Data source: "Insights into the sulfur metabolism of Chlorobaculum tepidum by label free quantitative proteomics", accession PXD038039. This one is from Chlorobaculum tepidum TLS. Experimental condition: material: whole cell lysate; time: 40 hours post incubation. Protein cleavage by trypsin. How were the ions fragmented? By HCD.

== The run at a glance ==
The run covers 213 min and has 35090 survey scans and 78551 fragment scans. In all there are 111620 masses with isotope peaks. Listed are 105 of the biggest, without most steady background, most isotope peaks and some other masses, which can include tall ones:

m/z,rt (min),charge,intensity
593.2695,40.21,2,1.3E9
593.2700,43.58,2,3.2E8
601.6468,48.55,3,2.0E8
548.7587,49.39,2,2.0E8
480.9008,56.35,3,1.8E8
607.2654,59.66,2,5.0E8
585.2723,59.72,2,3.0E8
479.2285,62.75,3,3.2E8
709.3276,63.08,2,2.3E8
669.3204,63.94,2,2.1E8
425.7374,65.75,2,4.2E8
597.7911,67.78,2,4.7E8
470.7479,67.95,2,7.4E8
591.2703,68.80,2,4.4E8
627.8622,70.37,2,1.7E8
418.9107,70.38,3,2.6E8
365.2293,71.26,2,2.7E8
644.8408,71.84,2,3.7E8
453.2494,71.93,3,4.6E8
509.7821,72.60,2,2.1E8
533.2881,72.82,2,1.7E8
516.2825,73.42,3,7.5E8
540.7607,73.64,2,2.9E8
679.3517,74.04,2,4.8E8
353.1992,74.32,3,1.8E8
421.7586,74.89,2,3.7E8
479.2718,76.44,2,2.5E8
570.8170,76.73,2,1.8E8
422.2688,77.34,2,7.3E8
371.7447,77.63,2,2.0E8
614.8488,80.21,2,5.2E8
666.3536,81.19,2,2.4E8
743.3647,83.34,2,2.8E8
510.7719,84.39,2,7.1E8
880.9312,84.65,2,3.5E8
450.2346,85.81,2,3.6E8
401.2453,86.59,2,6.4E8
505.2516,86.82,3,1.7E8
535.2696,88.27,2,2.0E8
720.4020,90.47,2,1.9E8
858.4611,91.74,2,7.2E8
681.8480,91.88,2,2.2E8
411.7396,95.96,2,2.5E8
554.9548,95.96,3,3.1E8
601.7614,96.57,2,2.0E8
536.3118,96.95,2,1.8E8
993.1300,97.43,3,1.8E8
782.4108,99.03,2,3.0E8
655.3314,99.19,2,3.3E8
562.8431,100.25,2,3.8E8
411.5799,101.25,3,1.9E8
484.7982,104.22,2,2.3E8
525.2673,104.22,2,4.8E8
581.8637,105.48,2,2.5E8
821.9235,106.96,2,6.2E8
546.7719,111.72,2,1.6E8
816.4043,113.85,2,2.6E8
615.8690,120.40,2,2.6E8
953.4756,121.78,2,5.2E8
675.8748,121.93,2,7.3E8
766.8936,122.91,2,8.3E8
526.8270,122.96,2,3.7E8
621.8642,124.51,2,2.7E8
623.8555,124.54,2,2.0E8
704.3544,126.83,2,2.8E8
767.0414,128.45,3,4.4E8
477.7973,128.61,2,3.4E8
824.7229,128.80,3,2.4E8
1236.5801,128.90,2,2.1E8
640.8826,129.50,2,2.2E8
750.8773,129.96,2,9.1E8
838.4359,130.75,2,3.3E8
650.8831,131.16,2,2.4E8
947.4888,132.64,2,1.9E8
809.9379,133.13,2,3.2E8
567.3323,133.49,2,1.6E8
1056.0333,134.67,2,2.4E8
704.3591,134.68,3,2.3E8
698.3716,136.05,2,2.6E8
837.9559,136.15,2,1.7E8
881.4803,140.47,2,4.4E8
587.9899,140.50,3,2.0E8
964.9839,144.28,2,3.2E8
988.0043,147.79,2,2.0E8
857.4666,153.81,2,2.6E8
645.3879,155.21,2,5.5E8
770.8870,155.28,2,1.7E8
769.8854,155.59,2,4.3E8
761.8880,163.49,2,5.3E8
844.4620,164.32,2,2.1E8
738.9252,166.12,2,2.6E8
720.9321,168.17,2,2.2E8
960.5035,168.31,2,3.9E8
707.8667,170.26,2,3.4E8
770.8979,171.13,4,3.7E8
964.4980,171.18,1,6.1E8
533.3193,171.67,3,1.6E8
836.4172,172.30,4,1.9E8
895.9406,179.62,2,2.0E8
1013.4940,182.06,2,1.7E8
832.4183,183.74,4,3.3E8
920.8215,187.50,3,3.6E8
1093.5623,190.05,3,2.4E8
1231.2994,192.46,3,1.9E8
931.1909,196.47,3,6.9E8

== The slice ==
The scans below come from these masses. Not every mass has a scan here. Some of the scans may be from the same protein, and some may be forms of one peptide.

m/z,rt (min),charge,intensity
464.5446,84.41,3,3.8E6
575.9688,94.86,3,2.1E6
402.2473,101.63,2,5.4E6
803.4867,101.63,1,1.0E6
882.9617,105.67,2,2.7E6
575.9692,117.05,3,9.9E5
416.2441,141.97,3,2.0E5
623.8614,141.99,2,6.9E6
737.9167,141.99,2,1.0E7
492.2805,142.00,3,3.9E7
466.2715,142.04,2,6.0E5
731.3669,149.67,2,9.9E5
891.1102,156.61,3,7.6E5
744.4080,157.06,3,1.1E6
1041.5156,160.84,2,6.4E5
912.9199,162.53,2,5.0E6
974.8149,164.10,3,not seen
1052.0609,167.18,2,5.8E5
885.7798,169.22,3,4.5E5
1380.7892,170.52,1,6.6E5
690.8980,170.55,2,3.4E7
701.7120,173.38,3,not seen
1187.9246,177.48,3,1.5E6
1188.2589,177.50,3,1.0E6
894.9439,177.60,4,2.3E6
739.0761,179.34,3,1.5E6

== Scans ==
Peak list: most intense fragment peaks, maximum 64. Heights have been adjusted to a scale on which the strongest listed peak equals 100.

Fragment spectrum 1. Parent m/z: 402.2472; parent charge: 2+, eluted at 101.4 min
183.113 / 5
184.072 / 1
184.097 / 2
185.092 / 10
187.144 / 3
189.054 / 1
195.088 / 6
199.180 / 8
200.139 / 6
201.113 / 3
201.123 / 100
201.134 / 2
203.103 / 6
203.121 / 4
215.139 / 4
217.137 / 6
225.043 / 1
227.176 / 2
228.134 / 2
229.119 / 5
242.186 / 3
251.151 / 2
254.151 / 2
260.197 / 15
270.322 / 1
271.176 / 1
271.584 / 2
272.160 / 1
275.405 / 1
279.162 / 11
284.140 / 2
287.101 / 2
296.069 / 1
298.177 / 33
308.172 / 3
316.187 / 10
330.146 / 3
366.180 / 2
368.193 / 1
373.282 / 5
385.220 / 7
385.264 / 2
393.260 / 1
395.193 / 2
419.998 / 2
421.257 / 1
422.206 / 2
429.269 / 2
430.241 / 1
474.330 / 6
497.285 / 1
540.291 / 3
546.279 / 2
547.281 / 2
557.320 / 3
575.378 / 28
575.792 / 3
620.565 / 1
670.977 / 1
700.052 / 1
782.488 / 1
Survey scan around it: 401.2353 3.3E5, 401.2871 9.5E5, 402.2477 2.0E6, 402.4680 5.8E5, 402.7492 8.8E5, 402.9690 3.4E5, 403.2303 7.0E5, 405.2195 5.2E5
Match: DITTLIK
Certainty: good
From: Adenine phosphoribosyltransferase (apt, Q8KFM9)
Peak annotations: int TT-H2O (185.092) | int IT-CO (187.144) | int LI-CO (199.180) | a2 (201.123) | int TT (203.103) | int IT (215.139) | int LI (227.176) | b2 (229.119) | y2-H2O (242.186) | y2 (260.197) | int ITT-H2O (298.177) | int ITT (316.187) | y3 (373.282) | int ITTL (429.269) | y4 (474.330) | y5 (575.378)

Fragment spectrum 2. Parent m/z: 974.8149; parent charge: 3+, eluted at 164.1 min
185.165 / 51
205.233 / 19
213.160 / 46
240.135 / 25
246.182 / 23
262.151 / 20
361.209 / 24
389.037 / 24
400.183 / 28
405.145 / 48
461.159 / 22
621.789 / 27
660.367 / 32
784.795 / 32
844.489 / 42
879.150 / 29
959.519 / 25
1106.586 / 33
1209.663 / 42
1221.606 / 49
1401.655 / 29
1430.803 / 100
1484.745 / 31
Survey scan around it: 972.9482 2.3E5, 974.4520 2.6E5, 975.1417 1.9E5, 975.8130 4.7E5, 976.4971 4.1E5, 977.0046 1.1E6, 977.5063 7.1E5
Match: LVIDNM[Oxidation]TQHYLSNGVDFDAIVGIESR
Certainty: good
From: Adenine phosphoribosyltransferase (apt, Q8KFM9)
Peak annotations: a2 (185.165) | b2 (213.160) | y2 (262.151) | y6 (660.367) | y8 (844.489) | y9 (959.519) | y10 (1106.586) | y11 (1221.606)

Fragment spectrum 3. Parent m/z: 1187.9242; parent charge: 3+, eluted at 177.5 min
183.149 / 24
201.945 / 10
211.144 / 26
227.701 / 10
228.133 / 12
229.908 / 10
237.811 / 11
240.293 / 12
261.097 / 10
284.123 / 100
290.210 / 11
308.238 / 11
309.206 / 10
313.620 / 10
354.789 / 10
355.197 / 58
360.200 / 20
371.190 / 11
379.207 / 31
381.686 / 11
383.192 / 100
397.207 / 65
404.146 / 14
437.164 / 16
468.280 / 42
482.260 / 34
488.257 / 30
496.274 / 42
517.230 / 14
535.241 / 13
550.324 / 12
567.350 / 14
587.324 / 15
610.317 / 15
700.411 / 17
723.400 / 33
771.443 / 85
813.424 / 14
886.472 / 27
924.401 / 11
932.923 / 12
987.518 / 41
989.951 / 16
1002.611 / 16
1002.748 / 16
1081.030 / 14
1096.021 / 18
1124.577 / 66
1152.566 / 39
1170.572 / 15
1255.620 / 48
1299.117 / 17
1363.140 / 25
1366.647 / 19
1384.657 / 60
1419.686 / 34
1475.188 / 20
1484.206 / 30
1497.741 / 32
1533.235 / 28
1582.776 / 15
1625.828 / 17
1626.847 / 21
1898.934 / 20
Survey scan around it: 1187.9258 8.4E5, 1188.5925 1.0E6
Match: LPADVVQLEYELEYGTDKIEMHTDALVQGQR via the M+1 peak
Certainty: firm
From: Adenine phosphoribosyltransferase (apt, Q8KFM9)
Peak annotations: a2 (183.149) | b2 (211.144) | int VQ (228.133) | int PAD (284.123) | y3 (360.200) | int QLE (371.190) | int PADV (383.192) | b4 (397.207) | int YGTD (437.164) | a5 (468.280) | int PADVV (482.260) | y4 (488.257) | b5 (496.274) | int LEYE (535.241) | y5 (587.324) | int PADVVQ (610.317) | y6 (700.411) | b7 (723.400) | y7 (771.443) | y14++ (813.424) | y8 (886.472) | y9 (987.518) | y19++ (1096.021) | y10 (1124.577) | y20++ (1152.566) | y11 (1255.620) | y23++ (1363.140) | y12-H2O (1366.647) | y12 (1384.657) | y24++ (1419.686) | y25-NH3++ (1475.188) | y13 (1497.741) | y26++ (1533.235) | y27++ (1582.776) | y14 (1625.828) | y17 (1898.934)

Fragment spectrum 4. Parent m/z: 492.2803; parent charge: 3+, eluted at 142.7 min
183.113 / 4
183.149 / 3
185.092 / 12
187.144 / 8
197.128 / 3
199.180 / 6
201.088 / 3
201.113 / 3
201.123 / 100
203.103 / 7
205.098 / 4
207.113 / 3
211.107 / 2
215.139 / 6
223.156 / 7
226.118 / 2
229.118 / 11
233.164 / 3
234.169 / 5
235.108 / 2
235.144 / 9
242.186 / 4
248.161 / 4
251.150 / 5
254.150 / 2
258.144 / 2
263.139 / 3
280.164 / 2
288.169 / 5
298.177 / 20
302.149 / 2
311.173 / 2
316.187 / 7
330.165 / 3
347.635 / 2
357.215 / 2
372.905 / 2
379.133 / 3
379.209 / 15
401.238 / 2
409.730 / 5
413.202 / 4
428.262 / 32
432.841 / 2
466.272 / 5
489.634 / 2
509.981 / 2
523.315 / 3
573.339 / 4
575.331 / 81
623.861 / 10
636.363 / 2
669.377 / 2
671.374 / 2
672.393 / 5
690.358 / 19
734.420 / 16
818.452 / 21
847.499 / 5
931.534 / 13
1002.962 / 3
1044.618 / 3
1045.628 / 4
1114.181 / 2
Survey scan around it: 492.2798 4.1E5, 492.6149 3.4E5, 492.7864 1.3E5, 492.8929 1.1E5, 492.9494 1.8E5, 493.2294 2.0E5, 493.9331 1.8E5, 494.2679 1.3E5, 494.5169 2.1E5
Relative to scan 1, this peptide measures about 671.34 Da heavier. Recurring here: scan 1's b2. Shifted by that mass: scan 1's y2 to 931.534 (y8 here), y3 to 1044.618 (y9 here).
Match: DITTLIKDPVGFR
Certainty: firm
From: Adenine phosphoribosyltransferase (apt, Q8KFM9)
Peak annotations: int TT-H2O (185.092) | int IT-CO (187.144) | int PV (197.128) | a2 (201.123) | int TT (203.103) | int GF (205.098) | b2-H2O (211.107) | int IT (215.139) | b2 (229.118) | int IK (242.186) | int PVG (254.150) | y5++ (288.169) | int ITT-H2O (298.177) | int ITT (316.187) | b3 (330.165) | int IKD (357.215) | y3 (379.209) | y7++ (409.730) | b4-H2O (413.202) | y8++ (466.272) | y10++ (573.339) | y5 (575.331) | y11++ (623.861) | y6 (690.358) | y7 (818.452) | y8 (931.534) | y9 (1044.618) | y9 isotope (1045.628)

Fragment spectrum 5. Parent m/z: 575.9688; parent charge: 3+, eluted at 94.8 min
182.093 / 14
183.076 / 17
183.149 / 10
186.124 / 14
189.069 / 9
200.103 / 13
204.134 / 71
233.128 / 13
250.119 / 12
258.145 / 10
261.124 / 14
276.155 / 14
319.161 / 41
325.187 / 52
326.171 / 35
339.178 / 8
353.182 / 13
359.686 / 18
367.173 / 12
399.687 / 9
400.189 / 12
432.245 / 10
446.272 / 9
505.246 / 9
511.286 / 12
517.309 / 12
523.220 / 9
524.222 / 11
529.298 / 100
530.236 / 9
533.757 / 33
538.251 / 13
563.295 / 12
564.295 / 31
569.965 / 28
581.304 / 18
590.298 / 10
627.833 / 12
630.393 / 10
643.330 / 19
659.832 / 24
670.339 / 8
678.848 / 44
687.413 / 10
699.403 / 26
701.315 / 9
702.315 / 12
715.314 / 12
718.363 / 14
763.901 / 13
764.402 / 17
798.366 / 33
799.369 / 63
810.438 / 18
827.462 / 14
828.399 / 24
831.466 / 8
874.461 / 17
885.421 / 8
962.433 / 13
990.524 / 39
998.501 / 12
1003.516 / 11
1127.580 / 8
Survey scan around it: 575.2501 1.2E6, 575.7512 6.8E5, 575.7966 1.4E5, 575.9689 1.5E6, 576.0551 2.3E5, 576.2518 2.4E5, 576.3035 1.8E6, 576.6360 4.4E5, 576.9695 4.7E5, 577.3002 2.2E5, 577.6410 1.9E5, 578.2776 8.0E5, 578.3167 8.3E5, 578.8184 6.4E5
Match: QAGIASAHYQGLPLDGK
Certainty: firm
From: A-factor biosynthesis hotdog domain-containing protein (CT1356, Q8KCQ7)
Peak annotations: b2-H2O (182.093) | b2-NH3 (183.076) | y2-H2O (186.124) | b2 (200.103) | y2 (204.134) | y3 (319.161) | int PLD (326.171) | b4-NH3 (353.182) | b8-H2O++ (359.686) | int ASAH (367.173) | y4 (432.245) | b10-H2O++ (505.246) | y5-H2O (511.286) | y5 (529.298) | b11-H2O++ (533.757) | y10++ (564.295) | precursor-H2O+++ (569.965) | b7-H2O (581.304) | b12-H2O++ (590.298) | y12++ (643.330) | y13-NH3++ (670.339) | y13++ (678.848) | y7 (699.403) | b8-H2O (718.363) | y15++ (763.901) | y15++ isotope (764.402) | y8-NH3 (810.438) | y8 (827.462) | y9 (990.524) | y10 (1127.580)
Further peaks fit a co-eluting peptide: FGDGSGIAALSR [z=2] - y4 (446.272) | y5 (517.309) | y6 (630.393) | y7 (687.413) | y9 (831.466) | y11 (1003.516)

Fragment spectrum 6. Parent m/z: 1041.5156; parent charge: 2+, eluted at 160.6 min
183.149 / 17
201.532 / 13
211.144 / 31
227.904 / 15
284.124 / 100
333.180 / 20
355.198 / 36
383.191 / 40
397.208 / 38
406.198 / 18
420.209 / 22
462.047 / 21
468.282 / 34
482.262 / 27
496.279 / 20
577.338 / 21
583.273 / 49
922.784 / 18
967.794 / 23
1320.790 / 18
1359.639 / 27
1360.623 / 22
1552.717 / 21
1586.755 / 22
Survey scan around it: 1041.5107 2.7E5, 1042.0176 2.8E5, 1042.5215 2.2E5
Match: LPADVVQLEYELEYGTDK
Certainty: good
From: Adenine phosphoribosyltransferase (apt, Q8KFM9)
Peak annotations: a2 (183.149) | b2 (211.144) | int PAD (284.124) | int PADV (383.191) | b4 (397.208) | int LEY (406.198) | y4 (420.209) | a5 (468.282) | int PADVV (482.262) | b5 (496.279) | b6-H2O (577.338) | y5 (583.273) | y11 (1359.639) | y13 (1586.755)

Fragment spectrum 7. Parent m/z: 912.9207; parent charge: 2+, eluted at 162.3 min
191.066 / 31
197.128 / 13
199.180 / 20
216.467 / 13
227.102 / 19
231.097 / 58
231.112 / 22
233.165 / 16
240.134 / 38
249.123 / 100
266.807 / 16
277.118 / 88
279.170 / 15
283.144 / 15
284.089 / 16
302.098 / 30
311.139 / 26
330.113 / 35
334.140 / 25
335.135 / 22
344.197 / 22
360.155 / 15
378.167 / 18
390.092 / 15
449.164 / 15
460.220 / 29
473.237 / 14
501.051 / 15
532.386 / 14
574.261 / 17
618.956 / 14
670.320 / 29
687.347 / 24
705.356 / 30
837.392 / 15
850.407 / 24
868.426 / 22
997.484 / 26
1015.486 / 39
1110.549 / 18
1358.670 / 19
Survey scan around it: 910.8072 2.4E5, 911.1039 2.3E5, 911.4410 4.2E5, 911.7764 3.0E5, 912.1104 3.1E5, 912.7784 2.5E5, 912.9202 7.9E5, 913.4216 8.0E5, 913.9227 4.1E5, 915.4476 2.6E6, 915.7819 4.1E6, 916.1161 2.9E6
Match: EKGYNIYFLTEFEGD
Certainty: good
From: Adenine phosphoribosyltransferase (apt, Q8KFM9)
Peak annotations: y2 (191.066) | b2-H2O (240.134) | y3-H2O (302.098) | int FEG (334.140) | int GYN (335.135) | int TEF-H2O (360.155) | int TEF (378.167) | y4-H2O (449.164) | b4-H2O (460.220) | b5-H2O (574.261) | b6-H2O (687.347) | b6 (705.356) | b14-H2O++ (837.392) | b7-H2O (850.407) | b7 (868.426) | b8-H2O (997.484) | b8 (1015.486) | b11 (1358.670)

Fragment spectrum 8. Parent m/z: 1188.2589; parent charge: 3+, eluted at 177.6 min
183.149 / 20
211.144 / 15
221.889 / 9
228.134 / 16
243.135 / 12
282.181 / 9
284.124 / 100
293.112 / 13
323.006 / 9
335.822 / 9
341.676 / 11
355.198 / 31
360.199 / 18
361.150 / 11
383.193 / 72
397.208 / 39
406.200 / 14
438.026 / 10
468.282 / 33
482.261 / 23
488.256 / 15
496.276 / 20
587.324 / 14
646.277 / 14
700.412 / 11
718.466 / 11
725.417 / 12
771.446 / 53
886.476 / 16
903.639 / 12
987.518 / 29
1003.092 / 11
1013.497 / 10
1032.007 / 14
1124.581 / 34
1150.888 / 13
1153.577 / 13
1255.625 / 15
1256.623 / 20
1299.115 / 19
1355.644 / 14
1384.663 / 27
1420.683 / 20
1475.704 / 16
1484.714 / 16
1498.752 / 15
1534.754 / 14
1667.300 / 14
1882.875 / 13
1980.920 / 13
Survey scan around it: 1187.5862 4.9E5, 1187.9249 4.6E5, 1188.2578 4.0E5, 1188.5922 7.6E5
Match: LPADVVQLEYELEYGTDKIEMHTDALVQGQR via the M+2 peak
Certainty: good
From: Adenine phosphoribosyltransferase (apt, Q8KFM9)
Peak annotations: a2 (183.149) | b2 (211.144) | b3 (282.181) | int PAD (284.124) | y3 (360.199) | int PADV (383.193) | b4 (397.208) | int LEY (406.200) | a5 (468.282) | int PADVV (482.261) | y4 (488.256) | b5 (496.276) | y5 (587.324) | y6 (700.412) | y7 (771.446) | y8 (886.476) | y9 (987.518) | y10 (1124.581) | b20++ (1153.577) | y11 (1255.625) | y11 isotope (1256.623) | y12 (1384.663) | y29-NH3++ (1667.300)

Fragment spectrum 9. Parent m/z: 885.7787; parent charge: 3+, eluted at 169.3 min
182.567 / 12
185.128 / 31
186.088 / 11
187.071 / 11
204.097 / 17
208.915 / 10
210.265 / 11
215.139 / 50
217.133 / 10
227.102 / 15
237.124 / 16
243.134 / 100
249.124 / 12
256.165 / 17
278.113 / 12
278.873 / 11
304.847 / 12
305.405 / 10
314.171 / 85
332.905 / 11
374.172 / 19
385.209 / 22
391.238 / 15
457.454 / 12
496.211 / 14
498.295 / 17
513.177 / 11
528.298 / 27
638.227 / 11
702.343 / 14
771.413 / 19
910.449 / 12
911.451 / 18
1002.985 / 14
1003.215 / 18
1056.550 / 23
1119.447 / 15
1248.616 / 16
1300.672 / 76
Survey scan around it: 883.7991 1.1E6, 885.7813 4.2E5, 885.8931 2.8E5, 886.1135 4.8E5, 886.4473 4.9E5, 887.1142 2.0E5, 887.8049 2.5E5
Match: LEAIAISGWNNDAPFGIDTAAHLMK
Certainty: good
From: A-factor biosynthesis hotdog domain-containing protein (CT1356, Q8KCQ7)
Peak annotations: int AI (185.128) | int DA (187.071) | a2 (215.139) | b2 (243.134) | int AIA (256.165) | b3 (314.171) | int EAIA (385.209) | y3 (391.238) | b5 (498.295) | y4 (528.298) | y7 (771.413) | y10 (1056.550) | y12 (1300.672)

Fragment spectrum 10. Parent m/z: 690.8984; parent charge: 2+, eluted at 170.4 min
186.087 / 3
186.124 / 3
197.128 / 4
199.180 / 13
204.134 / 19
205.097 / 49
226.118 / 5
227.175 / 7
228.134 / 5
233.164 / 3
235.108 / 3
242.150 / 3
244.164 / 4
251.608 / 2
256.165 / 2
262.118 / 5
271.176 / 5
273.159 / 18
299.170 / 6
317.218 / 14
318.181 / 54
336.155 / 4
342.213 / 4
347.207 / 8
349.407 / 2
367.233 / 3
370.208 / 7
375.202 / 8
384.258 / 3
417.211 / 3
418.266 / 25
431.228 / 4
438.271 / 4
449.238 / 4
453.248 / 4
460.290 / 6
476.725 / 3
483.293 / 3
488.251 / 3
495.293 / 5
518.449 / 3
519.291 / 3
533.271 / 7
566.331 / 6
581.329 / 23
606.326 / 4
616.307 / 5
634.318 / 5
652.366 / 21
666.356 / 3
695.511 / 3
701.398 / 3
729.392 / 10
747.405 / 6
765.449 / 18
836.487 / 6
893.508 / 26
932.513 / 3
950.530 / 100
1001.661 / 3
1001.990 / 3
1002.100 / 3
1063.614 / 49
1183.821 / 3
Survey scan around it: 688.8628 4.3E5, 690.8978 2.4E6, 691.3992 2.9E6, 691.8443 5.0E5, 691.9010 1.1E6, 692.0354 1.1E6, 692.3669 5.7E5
Match: GFILGGALAYTLGK
Certainty: firm
From: Adenine phosphoribosyltransferase (apt, Q8KFM9)
Peak annotations: int GGA (186.087) | y2-H2O (186.124) | int IL-CO (199.180) | y2 (204.134) | b2 (205.097) | int IL (227.175) | int LGG (228.134) | int AY (235.108) | int GAL (242.150) | int ALA (256.165) | int LGGA (299.170) | y3 (317.218) | b3 (318.181) | int AYT (336.155) | y4 (418.266) | int LAYT (449.238) | y5 (581.329) | y6 (652.366) | y7 (765.449) | y8 (836.487) | y9 (893.508) | y10-H2O (932.513) | y10 (950.530) | y11 (1063.614)

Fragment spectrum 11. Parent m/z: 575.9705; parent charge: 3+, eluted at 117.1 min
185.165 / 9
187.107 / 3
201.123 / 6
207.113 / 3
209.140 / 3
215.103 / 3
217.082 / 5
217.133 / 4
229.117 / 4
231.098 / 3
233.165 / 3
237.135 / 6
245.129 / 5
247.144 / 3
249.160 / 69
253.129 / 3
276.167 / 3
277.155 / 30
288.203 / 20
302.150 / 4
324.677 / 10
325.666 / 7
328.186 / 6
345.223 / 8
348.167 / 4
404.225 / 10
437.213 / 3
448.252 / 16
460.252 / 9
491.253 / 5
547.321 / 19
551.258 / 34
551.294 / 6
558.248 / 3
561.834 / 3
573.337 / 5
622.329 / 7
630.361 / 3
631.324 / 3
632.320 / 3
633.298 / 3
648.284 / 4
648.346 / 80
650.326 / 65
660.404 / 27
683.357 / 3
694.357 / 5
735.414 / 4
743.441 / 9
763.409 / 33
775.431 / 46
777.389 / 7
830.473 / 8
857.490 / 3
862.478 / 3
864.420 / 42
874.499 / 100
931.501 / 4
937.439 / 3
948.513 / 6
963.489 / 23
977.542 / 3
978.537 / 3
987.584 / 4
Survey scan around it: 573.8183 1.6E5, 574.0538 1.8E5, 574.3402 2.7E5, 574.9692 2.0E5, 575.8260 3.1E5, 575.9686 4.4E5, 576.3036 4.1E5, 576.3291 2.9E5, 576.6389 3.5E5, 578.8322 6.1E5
Match: HVEANVLVSEPFTAGR
Certainty: firm
From: A-factor biosynthesis hotdog domain-containing protein (CT1356, Q8KCQ7)
Peak annotations: int VS (187.107) | int VE-CO (201.123) | a2 (209.140) | int SE (217.082) | int PF-CO (217.133) | int VE (229.117) | b2 (237.135) | int PF (245.129) | y6++ (324.677) | b6++ (325.666) | b3-H2O (348.167) | y4 (404.225) | b4 (437.213) | b5 (551.258) | y5 (551.294) | a6 (622.329) | y6-NH3 (631.324) | b6-H2O (632.320) | b6-NH3 (633.298) | y6 (648.346) | b6 (650.326) | a7 (735.414) | b7 (763.409) | y7 (777.389) | b8 (862.478) | y8 (864.420) | b9-H2O (931.501) | y9 (963.489)
Further peaks fit a co-eluting peptide: YIVDLVTATR [z=2] - y2 (276.167) | b2 (277.155) | y4 (448.252) | b4 (491.253) | y5 (547.321) | y6 (660.404) | y7 (775.431) | y8 (874.499) | y9 (987.584)

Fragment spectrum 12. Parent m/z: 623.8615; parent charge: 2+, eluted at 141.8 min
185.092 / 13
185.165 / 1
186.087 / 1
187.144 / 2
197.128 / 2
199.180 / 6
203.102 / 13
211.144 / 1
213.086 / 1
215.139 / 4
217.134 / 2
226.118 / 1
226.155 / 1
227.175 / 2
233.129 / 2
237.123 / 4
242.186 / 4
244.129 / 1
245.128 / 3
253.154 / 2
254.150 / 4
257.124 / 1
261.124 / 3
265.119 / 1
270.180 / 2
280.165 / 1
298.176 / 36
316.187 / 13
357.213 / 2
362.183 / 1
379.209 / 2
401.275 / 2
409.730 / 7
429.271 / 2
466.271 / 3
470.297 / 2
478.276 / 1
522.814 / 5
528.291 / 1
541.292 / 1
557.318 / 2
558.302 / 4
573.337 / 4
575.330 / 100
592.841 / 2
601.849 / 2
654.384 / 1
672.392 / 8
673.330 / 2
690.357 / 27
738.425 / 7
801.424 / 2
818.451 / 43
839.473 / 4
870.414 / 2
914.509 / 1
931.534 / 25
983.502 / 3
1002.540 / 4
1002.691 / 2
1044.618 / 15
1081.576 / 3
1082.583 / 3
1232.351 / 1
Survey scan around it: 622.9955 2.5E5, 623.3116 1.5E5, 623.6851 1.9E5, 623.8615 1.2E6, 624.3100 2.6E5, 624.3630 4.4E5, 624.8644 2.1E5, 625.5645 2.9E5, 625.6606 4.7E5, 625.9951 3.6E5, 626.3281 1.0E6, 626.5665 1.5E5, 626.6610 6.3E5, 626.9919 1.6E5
Relative to scan 4, this peptide measures about 228.11 Da lighter. The two peak together, so the shorter may have broken off the longer in the ion source. Shared peaks include scan 4's y5, y6, y7, y7++, y8, y8++, y9 and y10++.
Match: TTLIKDPVGFR
Certainty: firm
From: Adenine phosphoribosyltransferase (apt, Q8KFM9)
Peak annotations: b2-H2O (185.092) | int TL-CO (187.144) | int PV (197.128) | int LI-CO (199.180) | b2 (203.102) | int DP (213.086) | int TL (215.139) | int LI (227.175) | int IK (242.186) | int KD (244.129) | int PVG (254.150) | b5-H2O++ (270.180) | b3-H2O (298.176) | b3 (316.187) | int IKD (357.213) | y3-NH3 (362.183) | y3 (379.209) | a4 (401.275) | y7++ (409.730) | b4 (429.271) | y8++ (466.271) | int LIKD (470.297) | y4 (478.276) | y9++ (522.814) | b10-NH3++ (528.291) | y5-NH3 (558.302) | y10++ (573.337) | y5 (575.330) | b6-H2O (654.384) | b6 (672.392) | y6-NH3 (673.330) | y6 (690.357) | y7-NH3 (801.424) | y7 (818.451) | y8-NH3 (914.509) | y8 (931.534) | y9 (1044.618)

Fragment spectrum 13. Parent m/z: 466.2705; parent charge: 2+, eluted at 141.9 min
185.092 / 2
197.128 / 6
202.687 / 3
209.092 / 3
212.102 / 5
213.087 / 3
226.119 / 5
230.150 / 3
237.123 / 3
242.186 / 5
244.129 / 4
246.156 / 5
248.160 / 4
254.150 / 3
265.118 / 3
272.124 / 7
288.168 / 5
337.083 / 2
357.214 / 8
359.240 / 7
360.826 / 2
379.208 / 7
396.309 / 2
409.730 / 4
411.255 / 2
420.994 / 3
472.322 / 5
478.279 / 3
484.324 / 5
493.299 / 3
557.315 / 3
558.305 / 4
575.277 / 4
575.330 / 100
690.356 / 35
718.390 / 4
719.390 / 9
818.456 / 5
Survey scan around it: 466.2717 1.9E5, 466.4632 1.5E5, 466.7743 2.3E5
Against scan 12, this peptide measures about 315.18 Da lighter. The peaks in common include scan 12's y3, y4, y5, y6, y7 and y7++. Moved by the same mass: that scan's b6 to 357.214 (b3 here).
Match: IKDPVGFR
Certainty: firm
From: Adenine phosphoribosyltransferase (apt, Q8KFM9)
Peak annotations: int DP-CO (185.092) | int PV (197.128) | int DP (213.087) | b2 (242.186) | int KD (244.129) | int PVG (254.150) | y5++ (288.168) | b3 (357.214) | y3 (379.208) | y7++ (409.730) | y4 (478.279) | y5-NH3 (558.305) | y5 (575.330) | y6 (690.356) | y7 (818.456)

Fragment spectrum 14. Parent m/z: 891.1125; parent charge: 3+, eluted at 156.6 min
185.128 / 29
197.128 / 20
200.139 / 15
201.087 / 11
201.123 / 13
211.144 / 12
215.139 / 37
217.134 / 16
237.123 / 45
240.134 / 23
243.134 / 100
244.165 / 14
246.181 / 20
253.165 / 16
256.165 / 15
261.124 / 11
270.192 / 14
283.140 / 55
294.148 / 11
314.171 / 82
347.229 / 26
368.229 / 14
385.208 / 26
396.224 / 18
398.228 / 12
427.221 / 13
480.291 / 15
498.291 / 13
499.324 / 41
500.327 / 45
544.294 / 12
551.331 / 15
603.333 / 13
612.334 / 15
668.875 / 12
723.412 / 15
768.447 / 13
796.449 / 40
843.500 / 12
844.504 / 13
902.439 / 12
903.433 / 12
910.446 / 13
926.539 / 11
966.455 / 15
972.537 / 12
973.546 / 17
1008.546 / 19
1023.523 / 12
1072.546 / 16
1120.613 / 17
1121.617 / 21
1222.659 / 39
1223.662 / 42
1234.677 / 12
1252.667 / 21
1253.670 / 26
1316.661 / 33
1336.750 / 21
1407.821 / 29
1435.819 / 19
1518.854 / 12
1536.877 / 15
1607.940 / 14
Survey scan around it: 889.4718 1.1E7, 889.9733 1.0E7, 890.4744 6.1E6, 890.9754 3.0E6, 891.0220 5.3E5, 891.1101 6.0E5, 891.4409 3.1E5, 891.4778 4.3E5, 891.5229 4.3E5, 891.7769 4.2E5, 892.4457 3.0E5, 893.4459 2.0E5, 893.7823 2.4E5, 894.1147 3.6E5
Against scan 9, this peptide measures about 16.00 Da heavier. Shared peaks include that scan's b2, b3 and b5. Shifted by that mass: that scan's y4 to 544.294, y10 to 1072.546, y12 to 1316.661.
Match: LEAIAISGWNNDAPFGIDTAAHLM[Oxidation]K
Certainty: good
From: A-factor biosynthesis hotdog domain-containing protein (CT1356, Q8KCQ7)
Peak annotations: a2 (215.139) | b2 (243.134) | int AIA (256.165) | y2 (294.148) | b3 (314.171) | y7-H2O++ (385.208) | y4-CH4SO (480.291) | b5 (498.291) | y4 (544.294) | y5-CH4SO (551.331) | y7-CH4SO (723.412) | y8 (902.439) | y10-CH4SO (1008.546) | y10 (1072.546) | y12-CH4SO (1252.667) | y12-CH4SO isotope (1253.670) | y12 (1316.661)

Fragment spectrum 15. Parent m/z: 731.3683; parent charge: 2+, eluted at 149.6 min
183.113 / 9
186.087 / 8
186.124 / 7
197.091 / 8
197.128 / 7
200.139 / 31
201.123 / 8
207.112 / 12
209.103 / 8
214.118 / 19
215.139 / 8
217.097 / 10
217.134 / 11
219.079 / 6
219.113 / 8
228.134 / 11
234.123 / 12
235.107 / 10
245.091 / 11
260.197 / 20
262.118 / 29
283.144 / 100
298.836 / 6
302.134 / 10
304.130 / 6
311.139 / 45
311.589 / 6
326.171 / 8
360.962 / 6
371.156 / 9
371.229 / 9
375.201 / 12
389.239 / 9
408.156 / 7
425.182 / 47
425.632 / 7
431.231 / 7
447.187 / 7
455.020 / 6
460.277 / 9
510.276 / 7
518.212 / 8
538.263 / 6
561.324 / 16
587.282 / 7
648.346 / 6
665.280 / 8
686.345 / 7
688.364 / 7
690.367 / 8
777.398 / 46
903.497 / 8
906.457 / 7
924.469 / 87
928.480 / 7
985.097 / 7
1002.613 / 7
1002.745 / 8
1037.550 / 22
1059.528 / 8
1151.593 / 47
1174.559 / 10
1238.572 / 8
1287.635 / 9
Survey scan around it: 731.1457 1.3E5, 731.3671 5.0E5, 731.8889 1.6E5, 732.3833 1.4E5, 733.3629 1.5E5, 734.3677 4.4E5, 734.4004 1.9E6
Match: YFNIFSETAELK
Certainty: firm
From: A-factor biosynthesis hotdog domain-containing protein (CT1356, Q8KCQ7)
Peak annotations: int NI-CO (200.139) | int FS-CO (207.112) | int FS-H2O (217.097) | int NI (228.134) | int FN-CO (234.123) | int FS (235.107) | y2 (260.197) | int FN (262.118) | a2 (283.144) | int ETA (302.134) | b2 (311.139) | y3-H2O (371.229) | int FNI (375.201) | y3 (389.239) | b3-NH3 (408.156) | b3 (425.182) | y4 (460.277) | y9-H2O++ (510.276) | b4 (538.263) | y5 (561.324) | y6 (690.367) | y7 (777.398) | y8-H2O (906.457) | y8 (924.469) | y9 (1037.550) | y10 (1151.593)

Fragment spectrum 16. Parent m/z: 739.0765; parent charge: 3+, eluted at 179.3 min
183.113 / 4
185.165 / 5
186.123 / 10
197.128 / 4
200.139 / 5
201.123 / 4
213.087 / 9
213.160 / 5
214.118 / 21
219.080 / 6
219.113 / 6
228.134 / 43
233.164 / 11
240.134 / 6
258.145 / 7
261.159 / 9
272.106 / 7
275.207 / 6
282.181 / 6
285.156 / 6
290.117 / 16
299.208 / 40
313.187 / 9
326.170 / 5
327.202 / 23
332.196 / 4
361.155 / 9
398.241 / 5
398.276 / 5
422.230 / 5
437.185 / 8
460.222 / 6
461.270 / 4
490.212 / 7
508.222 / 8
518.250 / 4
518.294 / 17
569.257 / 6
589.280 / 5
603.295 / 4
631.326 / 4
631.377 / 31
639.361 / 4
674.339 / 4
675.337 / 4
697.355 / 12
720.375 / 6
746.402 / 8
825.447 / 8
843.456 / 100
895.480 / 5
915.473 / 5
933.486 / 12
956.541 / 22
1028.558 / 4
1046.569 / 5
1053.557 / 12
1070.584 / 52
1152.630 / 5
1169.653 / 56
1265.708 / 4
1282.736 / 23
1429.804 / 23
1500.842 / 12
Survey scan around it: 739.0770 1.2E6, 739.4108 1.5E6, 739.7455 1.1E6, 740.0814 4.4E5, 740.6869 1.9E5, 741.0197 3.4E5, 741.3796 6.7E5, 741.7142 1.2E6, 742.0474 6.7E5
Match: LGGVVASMAFIVNLPDIGGEKK
Certainty: firm
From: Adenine phosphoribosyltransferase (apt, Q8KFM9)
Peak annotations: int IV-CO (185.165) | int VN-CO (186.123) | a3 (200.139) | int PD (213.087) | int IV (213.160) | int VN (214.118) | int SM (219.080) | int AF (219.113) | b3 (228.134) | int FI-CO (233.164) | int EK-H2O (240.134) | int EK (258.145) | int FI (261.159) | int ASM-H2O (272.106) | y2 (275.207) | int ASM (290.117) | a4 (299.208) | int GGVV (313.187) | int LPD (326.170) | b4 (327.202) | int AFI (332.196) | int ASMA (361.155) | y8++ (422.230) | int SMAF (437.185) | y4 (461.270) | y5 (518.294) | int PDIGGE (569.257) | y6 (631.377) | y7 (746.402) | y8-H2O (825.447) | y8 (843.456) | y17++ (895.480) | b10-H2O (915.473) | b10 (933.486) | y9 (956.541) | b11-H2O (1028.558) | b11 (1046.569) | y10-NH3 (1053.557) | y10 (1070.584) | y11-NH3 (1152.630) | y11 (1169.653) | y12-NH3 (1265.708) | y12 (1282.736) | y13 (1429.804) | y14 (1500.842)

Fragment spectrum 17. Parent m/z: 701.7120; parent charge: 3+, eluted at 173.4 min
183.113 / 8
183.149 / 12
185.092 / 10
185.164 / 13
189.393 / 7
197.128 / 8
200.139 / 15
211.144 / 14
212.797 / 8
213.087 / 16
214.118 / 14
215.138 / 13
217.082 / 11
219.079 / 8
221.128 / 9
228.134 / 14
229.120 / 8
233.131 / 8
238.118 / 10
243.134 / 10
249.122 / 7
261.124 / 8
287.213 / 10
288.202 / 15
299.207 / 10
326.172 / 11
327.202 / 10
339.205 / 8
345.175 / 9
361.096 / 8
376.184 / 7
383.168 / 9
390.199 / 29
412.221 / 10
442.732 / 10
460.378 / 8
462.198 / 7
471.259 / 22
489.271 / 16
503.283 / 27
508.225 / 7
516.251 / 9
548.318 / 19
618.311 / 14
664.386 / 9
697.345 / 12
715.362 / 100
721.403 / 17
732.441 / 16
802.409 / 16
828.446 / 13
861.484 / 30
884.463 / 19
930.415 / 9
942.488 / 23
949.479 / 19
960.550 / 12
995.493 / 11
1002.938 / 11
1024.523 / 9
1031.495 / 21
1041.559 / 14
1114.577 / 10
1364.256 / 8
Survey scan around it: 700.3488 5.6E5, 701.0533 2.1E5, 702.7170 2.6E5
Match: LGGVVASM[Oxidation]AFIVNLPDIGGEK
Certainty: firm
From: Adenine phosphoribosyltransferase (apt, Q8KFM9)
Peak annotations: a3 (200.139) | int GGV (214.118) | b3 (228.134) | a4 (299.207) | int LPD (326.172) | b4 (327.202) | y4 (390.199) | y5 (503.283) | y6 (618.311) | y7-H2O (697.345) | y7 (715.362) | b9 (802.409) | y8 (828.446) | y9 (942.488) | b10 (949.479) | y10-NH3 (1024.523) | y10 (1041.559)

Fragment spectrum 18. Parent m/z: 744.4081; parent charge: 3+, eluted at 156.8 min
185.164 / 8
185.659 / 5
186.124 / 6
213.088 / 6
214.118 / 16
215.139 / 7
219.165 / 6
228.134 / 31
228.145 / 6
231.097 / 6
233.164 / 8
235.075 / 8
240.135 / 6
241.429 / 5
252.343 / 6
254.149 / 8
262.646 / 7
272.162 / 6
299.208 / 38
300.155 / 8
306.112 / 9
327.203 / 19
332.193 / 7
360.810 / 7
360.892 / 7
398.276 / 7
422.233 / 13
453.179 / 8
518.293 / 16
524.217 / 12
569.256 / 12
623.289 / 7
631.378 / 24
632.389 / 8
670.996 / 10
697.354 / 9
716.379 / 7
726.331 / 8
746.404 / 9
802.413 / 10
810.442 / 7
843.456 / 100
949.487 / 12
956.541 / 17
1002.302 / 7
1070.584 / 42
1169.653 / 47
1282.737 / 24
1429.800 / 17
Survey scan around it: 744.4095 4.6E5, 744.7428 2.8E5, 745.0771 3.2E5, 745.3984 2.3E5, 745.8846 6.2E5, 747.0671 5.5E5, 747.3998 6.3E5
Relative to scan 16, this peptide measures about 15.99 Da heavier. The peaks in common include that scan's y7, y8, y8++, y9, y10, y11, y12 and y13. Moved by the same mass: that scan's b10 to 949.487.
Match: LGGVVASM[Oxidation]AFIVNLPDIGGEKK
Certainty: firm
From: Adenine phosphoribosyltransferase (apt, Q8KFM9)
Peak annotations: int VN-CO (186.124) | int PD (213.088) | int VN (214.118) | b3 (228.134) | int SM[Oxidation] (235.075) | a4 (299.208) | int ASM[Oxidation] (306.112) | b4 (327.203) | y8++ (422.233) | int SM[Oxidation]AF (453.179) | y5 (518.293) | int PDIGGE (569.256) | y6 (631.378) | y7 (746.404) | b9 (802.413) | y8 (843.456) | b10 (949.487) | y9 (956.541) | y10 (1070.584) | y11 (1169.653) | y12 (1282.737) | y13 (1429.800)

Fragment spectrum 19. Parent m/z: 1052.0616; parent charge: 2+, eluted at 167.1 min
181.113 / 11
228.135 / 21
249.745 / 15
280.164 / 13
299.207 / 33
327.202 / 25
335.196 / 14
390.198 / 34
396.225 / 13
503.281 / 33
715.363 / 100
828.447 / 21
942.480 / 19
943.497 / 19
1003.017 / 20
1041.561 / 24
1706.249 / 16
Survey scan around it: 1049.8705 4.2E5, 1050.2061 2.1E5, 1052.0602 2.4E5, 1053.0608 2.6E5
Same neutral mass as scan 17, at another charge, but 6 min earlier. Recurring here: scan 17's b3, b4, y4, y5, y7, y8, y9 and y10.
Match: LGGVVASM[Oxidation]AFIVNLPDIGGEK
Certainty: good
From: Adenine phosphoribosyltransferase (apt, Q8KFM9)
Peak annotations: b3 (228.135) | a4 (299.207) | b4 (327.202) | y4 (390.198) | y5 (503.281) | y7 (715.363) | y8 (828.447) | y9 (942.480) | y10 (1041.561)

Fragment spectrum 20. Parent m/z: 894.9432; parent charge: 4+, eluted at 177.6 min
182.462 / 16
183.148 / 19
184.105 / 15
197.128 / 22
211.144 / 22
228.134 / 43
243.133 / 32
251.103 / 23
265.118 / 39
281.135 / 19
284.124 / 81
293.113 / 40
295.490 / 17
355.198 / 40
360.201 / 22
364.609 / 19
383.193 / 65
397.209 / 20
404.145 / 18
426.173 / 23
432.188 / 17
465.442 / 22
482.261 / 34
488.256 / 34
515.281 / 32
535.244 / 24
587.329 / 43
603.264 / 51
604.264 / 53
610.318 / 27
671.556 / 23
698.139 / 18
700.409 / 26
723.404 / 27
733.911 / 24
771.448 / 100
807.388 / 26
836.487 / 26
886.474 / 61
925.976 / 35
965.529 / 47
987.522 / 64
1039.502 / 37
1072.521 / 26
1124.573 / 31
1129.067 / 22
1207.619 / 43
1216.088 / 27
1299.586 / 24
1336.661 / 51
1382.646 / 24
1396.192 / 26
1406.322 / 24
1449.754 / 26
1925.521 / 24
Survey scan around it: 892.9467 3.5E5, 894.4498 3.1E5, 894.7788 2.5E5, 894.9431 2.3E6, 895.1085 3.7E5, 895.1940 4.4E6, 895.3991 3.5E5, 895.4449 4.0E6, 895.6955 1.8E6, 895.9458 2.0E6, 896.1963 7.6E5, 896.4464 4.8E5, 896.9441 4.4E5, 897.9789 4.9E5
Match: LPADVVQLEYELEYGTDKIEM[Oxidation]HTDALVQGQR
Certainty: good
From: Adenine phosphoribosyltransferase (apt, Q8KFM9)
Peak annotations: a2 (183.148) | b2 (211.144) | int PAD (284.124) | y3 (360.201) | int PADV (383.193) | b4 (397.209) | int PADVV (482.261) | y4 (488.256) | int LEYE (535.244) | y5 (587.329) | int PADVVQ (610.318) | y6 (700.409) | b7 (723.404) | y7 (771.448) | b8 (836.487) | y8 (886.474) | b9 (965.529) | y9 (987.522) | y18++ (1039.502) | y10 (1124.573) | y11-CH4SO (1207.619) | y21-H2O++ (1216.088) | y12-CH4SO (1336.661) | y12-H2O (1382.646)

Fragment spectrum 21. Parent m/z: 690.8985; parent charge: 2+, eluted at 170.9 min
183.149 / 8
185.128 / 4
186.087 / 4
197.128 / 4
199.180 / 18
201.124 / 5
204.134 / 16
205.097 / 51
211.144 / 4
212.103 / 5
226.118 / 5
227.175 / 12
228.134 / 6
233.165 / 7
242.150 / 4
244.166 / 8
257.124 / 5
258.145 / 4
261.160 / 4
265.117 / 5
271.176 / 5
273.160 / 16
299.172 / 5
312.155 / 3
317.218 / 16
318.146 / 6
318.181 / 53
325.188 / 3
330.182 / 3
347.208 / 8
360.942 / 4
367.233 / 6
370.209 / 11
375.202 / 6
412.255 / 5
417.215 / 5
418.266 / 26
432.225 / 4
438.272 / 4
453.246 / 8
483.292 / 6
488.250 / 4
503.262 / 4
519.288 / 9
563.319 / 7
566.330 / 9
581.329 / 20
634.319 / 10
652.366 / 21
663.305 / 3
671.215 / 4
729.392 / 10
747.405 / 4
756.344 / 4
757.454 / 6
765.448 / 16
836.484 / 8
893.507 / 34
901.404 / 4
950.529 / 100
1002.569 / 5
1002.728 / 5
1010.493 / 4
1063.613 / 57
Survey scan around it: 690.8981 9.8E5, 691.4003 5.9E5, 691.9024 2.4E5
The same precursor as scan 10. Recurring here: that scan's y4, y5, y6, y7, y8, y9, y10 and y11.
Match: GFILGGALAYTLGK
Certainty: firm
From: Adenine phosphoribosyltransferase (apt, Q8KFM9)
Peak annotations: int AL (185.128) | int GGA (186.087) | int IL-CO (199.180) | y2 (204.134) | b2 (205.097) | int IL (227.175) | int LGG (228.134) | int FI-CO (233.165) | int GAL (242.150) | int FI (261.160) | int YT (265.117) | int LGGA (299.172) | y3 (317.218) | b3 (318.181) | y4 (418.266) | y5-H2O (563.319) | y5 (581.329) | y6 (652.366) | y7 (765.448) | y8 (836.484) | y9 (893.507) | y10 (950.529) | y11 (1063.613)

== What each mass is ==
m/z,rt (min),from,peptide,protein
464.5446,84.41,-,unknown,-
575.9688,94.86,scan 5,QAGIASAHYQGLPLDGK,A-factor biosynthesis hotdog domain-containing protein (Q8KCQ7)
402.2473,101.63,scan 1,DITTLIK,apt
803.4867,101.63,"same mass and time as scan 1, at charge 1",DITTLIK,apt
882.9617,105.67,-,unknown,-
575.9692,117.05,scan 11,HVEANVLVSEPFTAGR,A-factor biosynthesis hotdog domain-containing protein (Q8KCQ7)
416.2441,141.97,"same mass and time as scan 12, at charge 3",TTLIKDPVGFR,apt
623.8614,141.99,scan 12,TTLIKDPVGFR,apt
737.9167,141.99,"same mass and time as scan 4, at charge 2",DITTLIKDPVGFR,apt
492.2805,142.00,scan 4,DITTLIKDPVGFR,apt
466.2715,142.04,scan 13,IKDPVGFR,apt
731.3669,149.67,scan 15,YFNIFSETAELK,A-factor biosynthesis hotdog domain-containing protein (Q8KCQ7)
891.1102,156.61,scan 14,LEAIAISGWNNDAPFGIDTAAHLM[Oxidation]K,A-factor biosynthesis hotdog domain-containing protein (Q8KCQ7)
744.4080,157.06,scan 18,LGGVVASM[Oxidation]AFIVNLPDIGGEKK,apt
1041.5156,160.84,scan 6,LPADVVQLEYELEYGTDK,apt
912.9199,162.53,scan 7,EKGYNIYFLTEFEGD,apt
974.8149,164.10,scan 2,LVIDNM[Oxidation]TQHYLSNGVDFDAIVGIESR,apt
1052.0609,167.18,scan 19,LGGVVASM[Oxidation]AFIVNLPDIGGEK,apt
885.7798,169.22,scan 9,LEAIAISGWNNDAPFGIDTAAHLMK,A-factor biosynthesis hotdog domain-containing protein (Q8KCQ7)
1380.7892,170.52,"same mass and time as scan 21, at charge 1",GFILGGALAYTLGK,apt
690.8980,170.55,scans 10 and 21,GFILGGALAYTLGK,apt
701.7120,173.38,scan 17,LGGVVASM[Oxidation]AFIVNLPDIGGEK,apt
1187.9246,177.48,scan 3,LPADVVQLEYELEYGTDKIEMHTDALVQGQR via the M+1 peak,apt
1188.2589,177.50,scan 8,LPADVVQLEYELEYGTDKIEMHTDALVQGQR via the M+2 peak,apt
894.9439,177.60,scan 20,LPADVVQLEYELEYGTDKIEM[Oxidation]HTDALVQGQR,apt
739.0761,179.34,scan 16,LGGVVASMAFIVNLPDIGGEKK,apt

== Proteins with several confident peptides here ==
- Scans 1, 2, 3, 4, 6, 7, 8, 10, 12, 13, 16, 17, 18, 19, 20 and 21: 11 peptides of Adenine phosphoribosyltransferase (apt, Q8KFM9). These scans cover residues 22-74, 85-115, 139-160 and 163-177 of its 177 residues.
- Scans 5, 9, 11, 14 and 15: 4 peptides of A-factor biosynthesis hotdog domain-containing protein (CT1356, Q8KCQ7). These scans cover residues 82-106, 140-155, 158-169 and 188-204 of its 307 residues.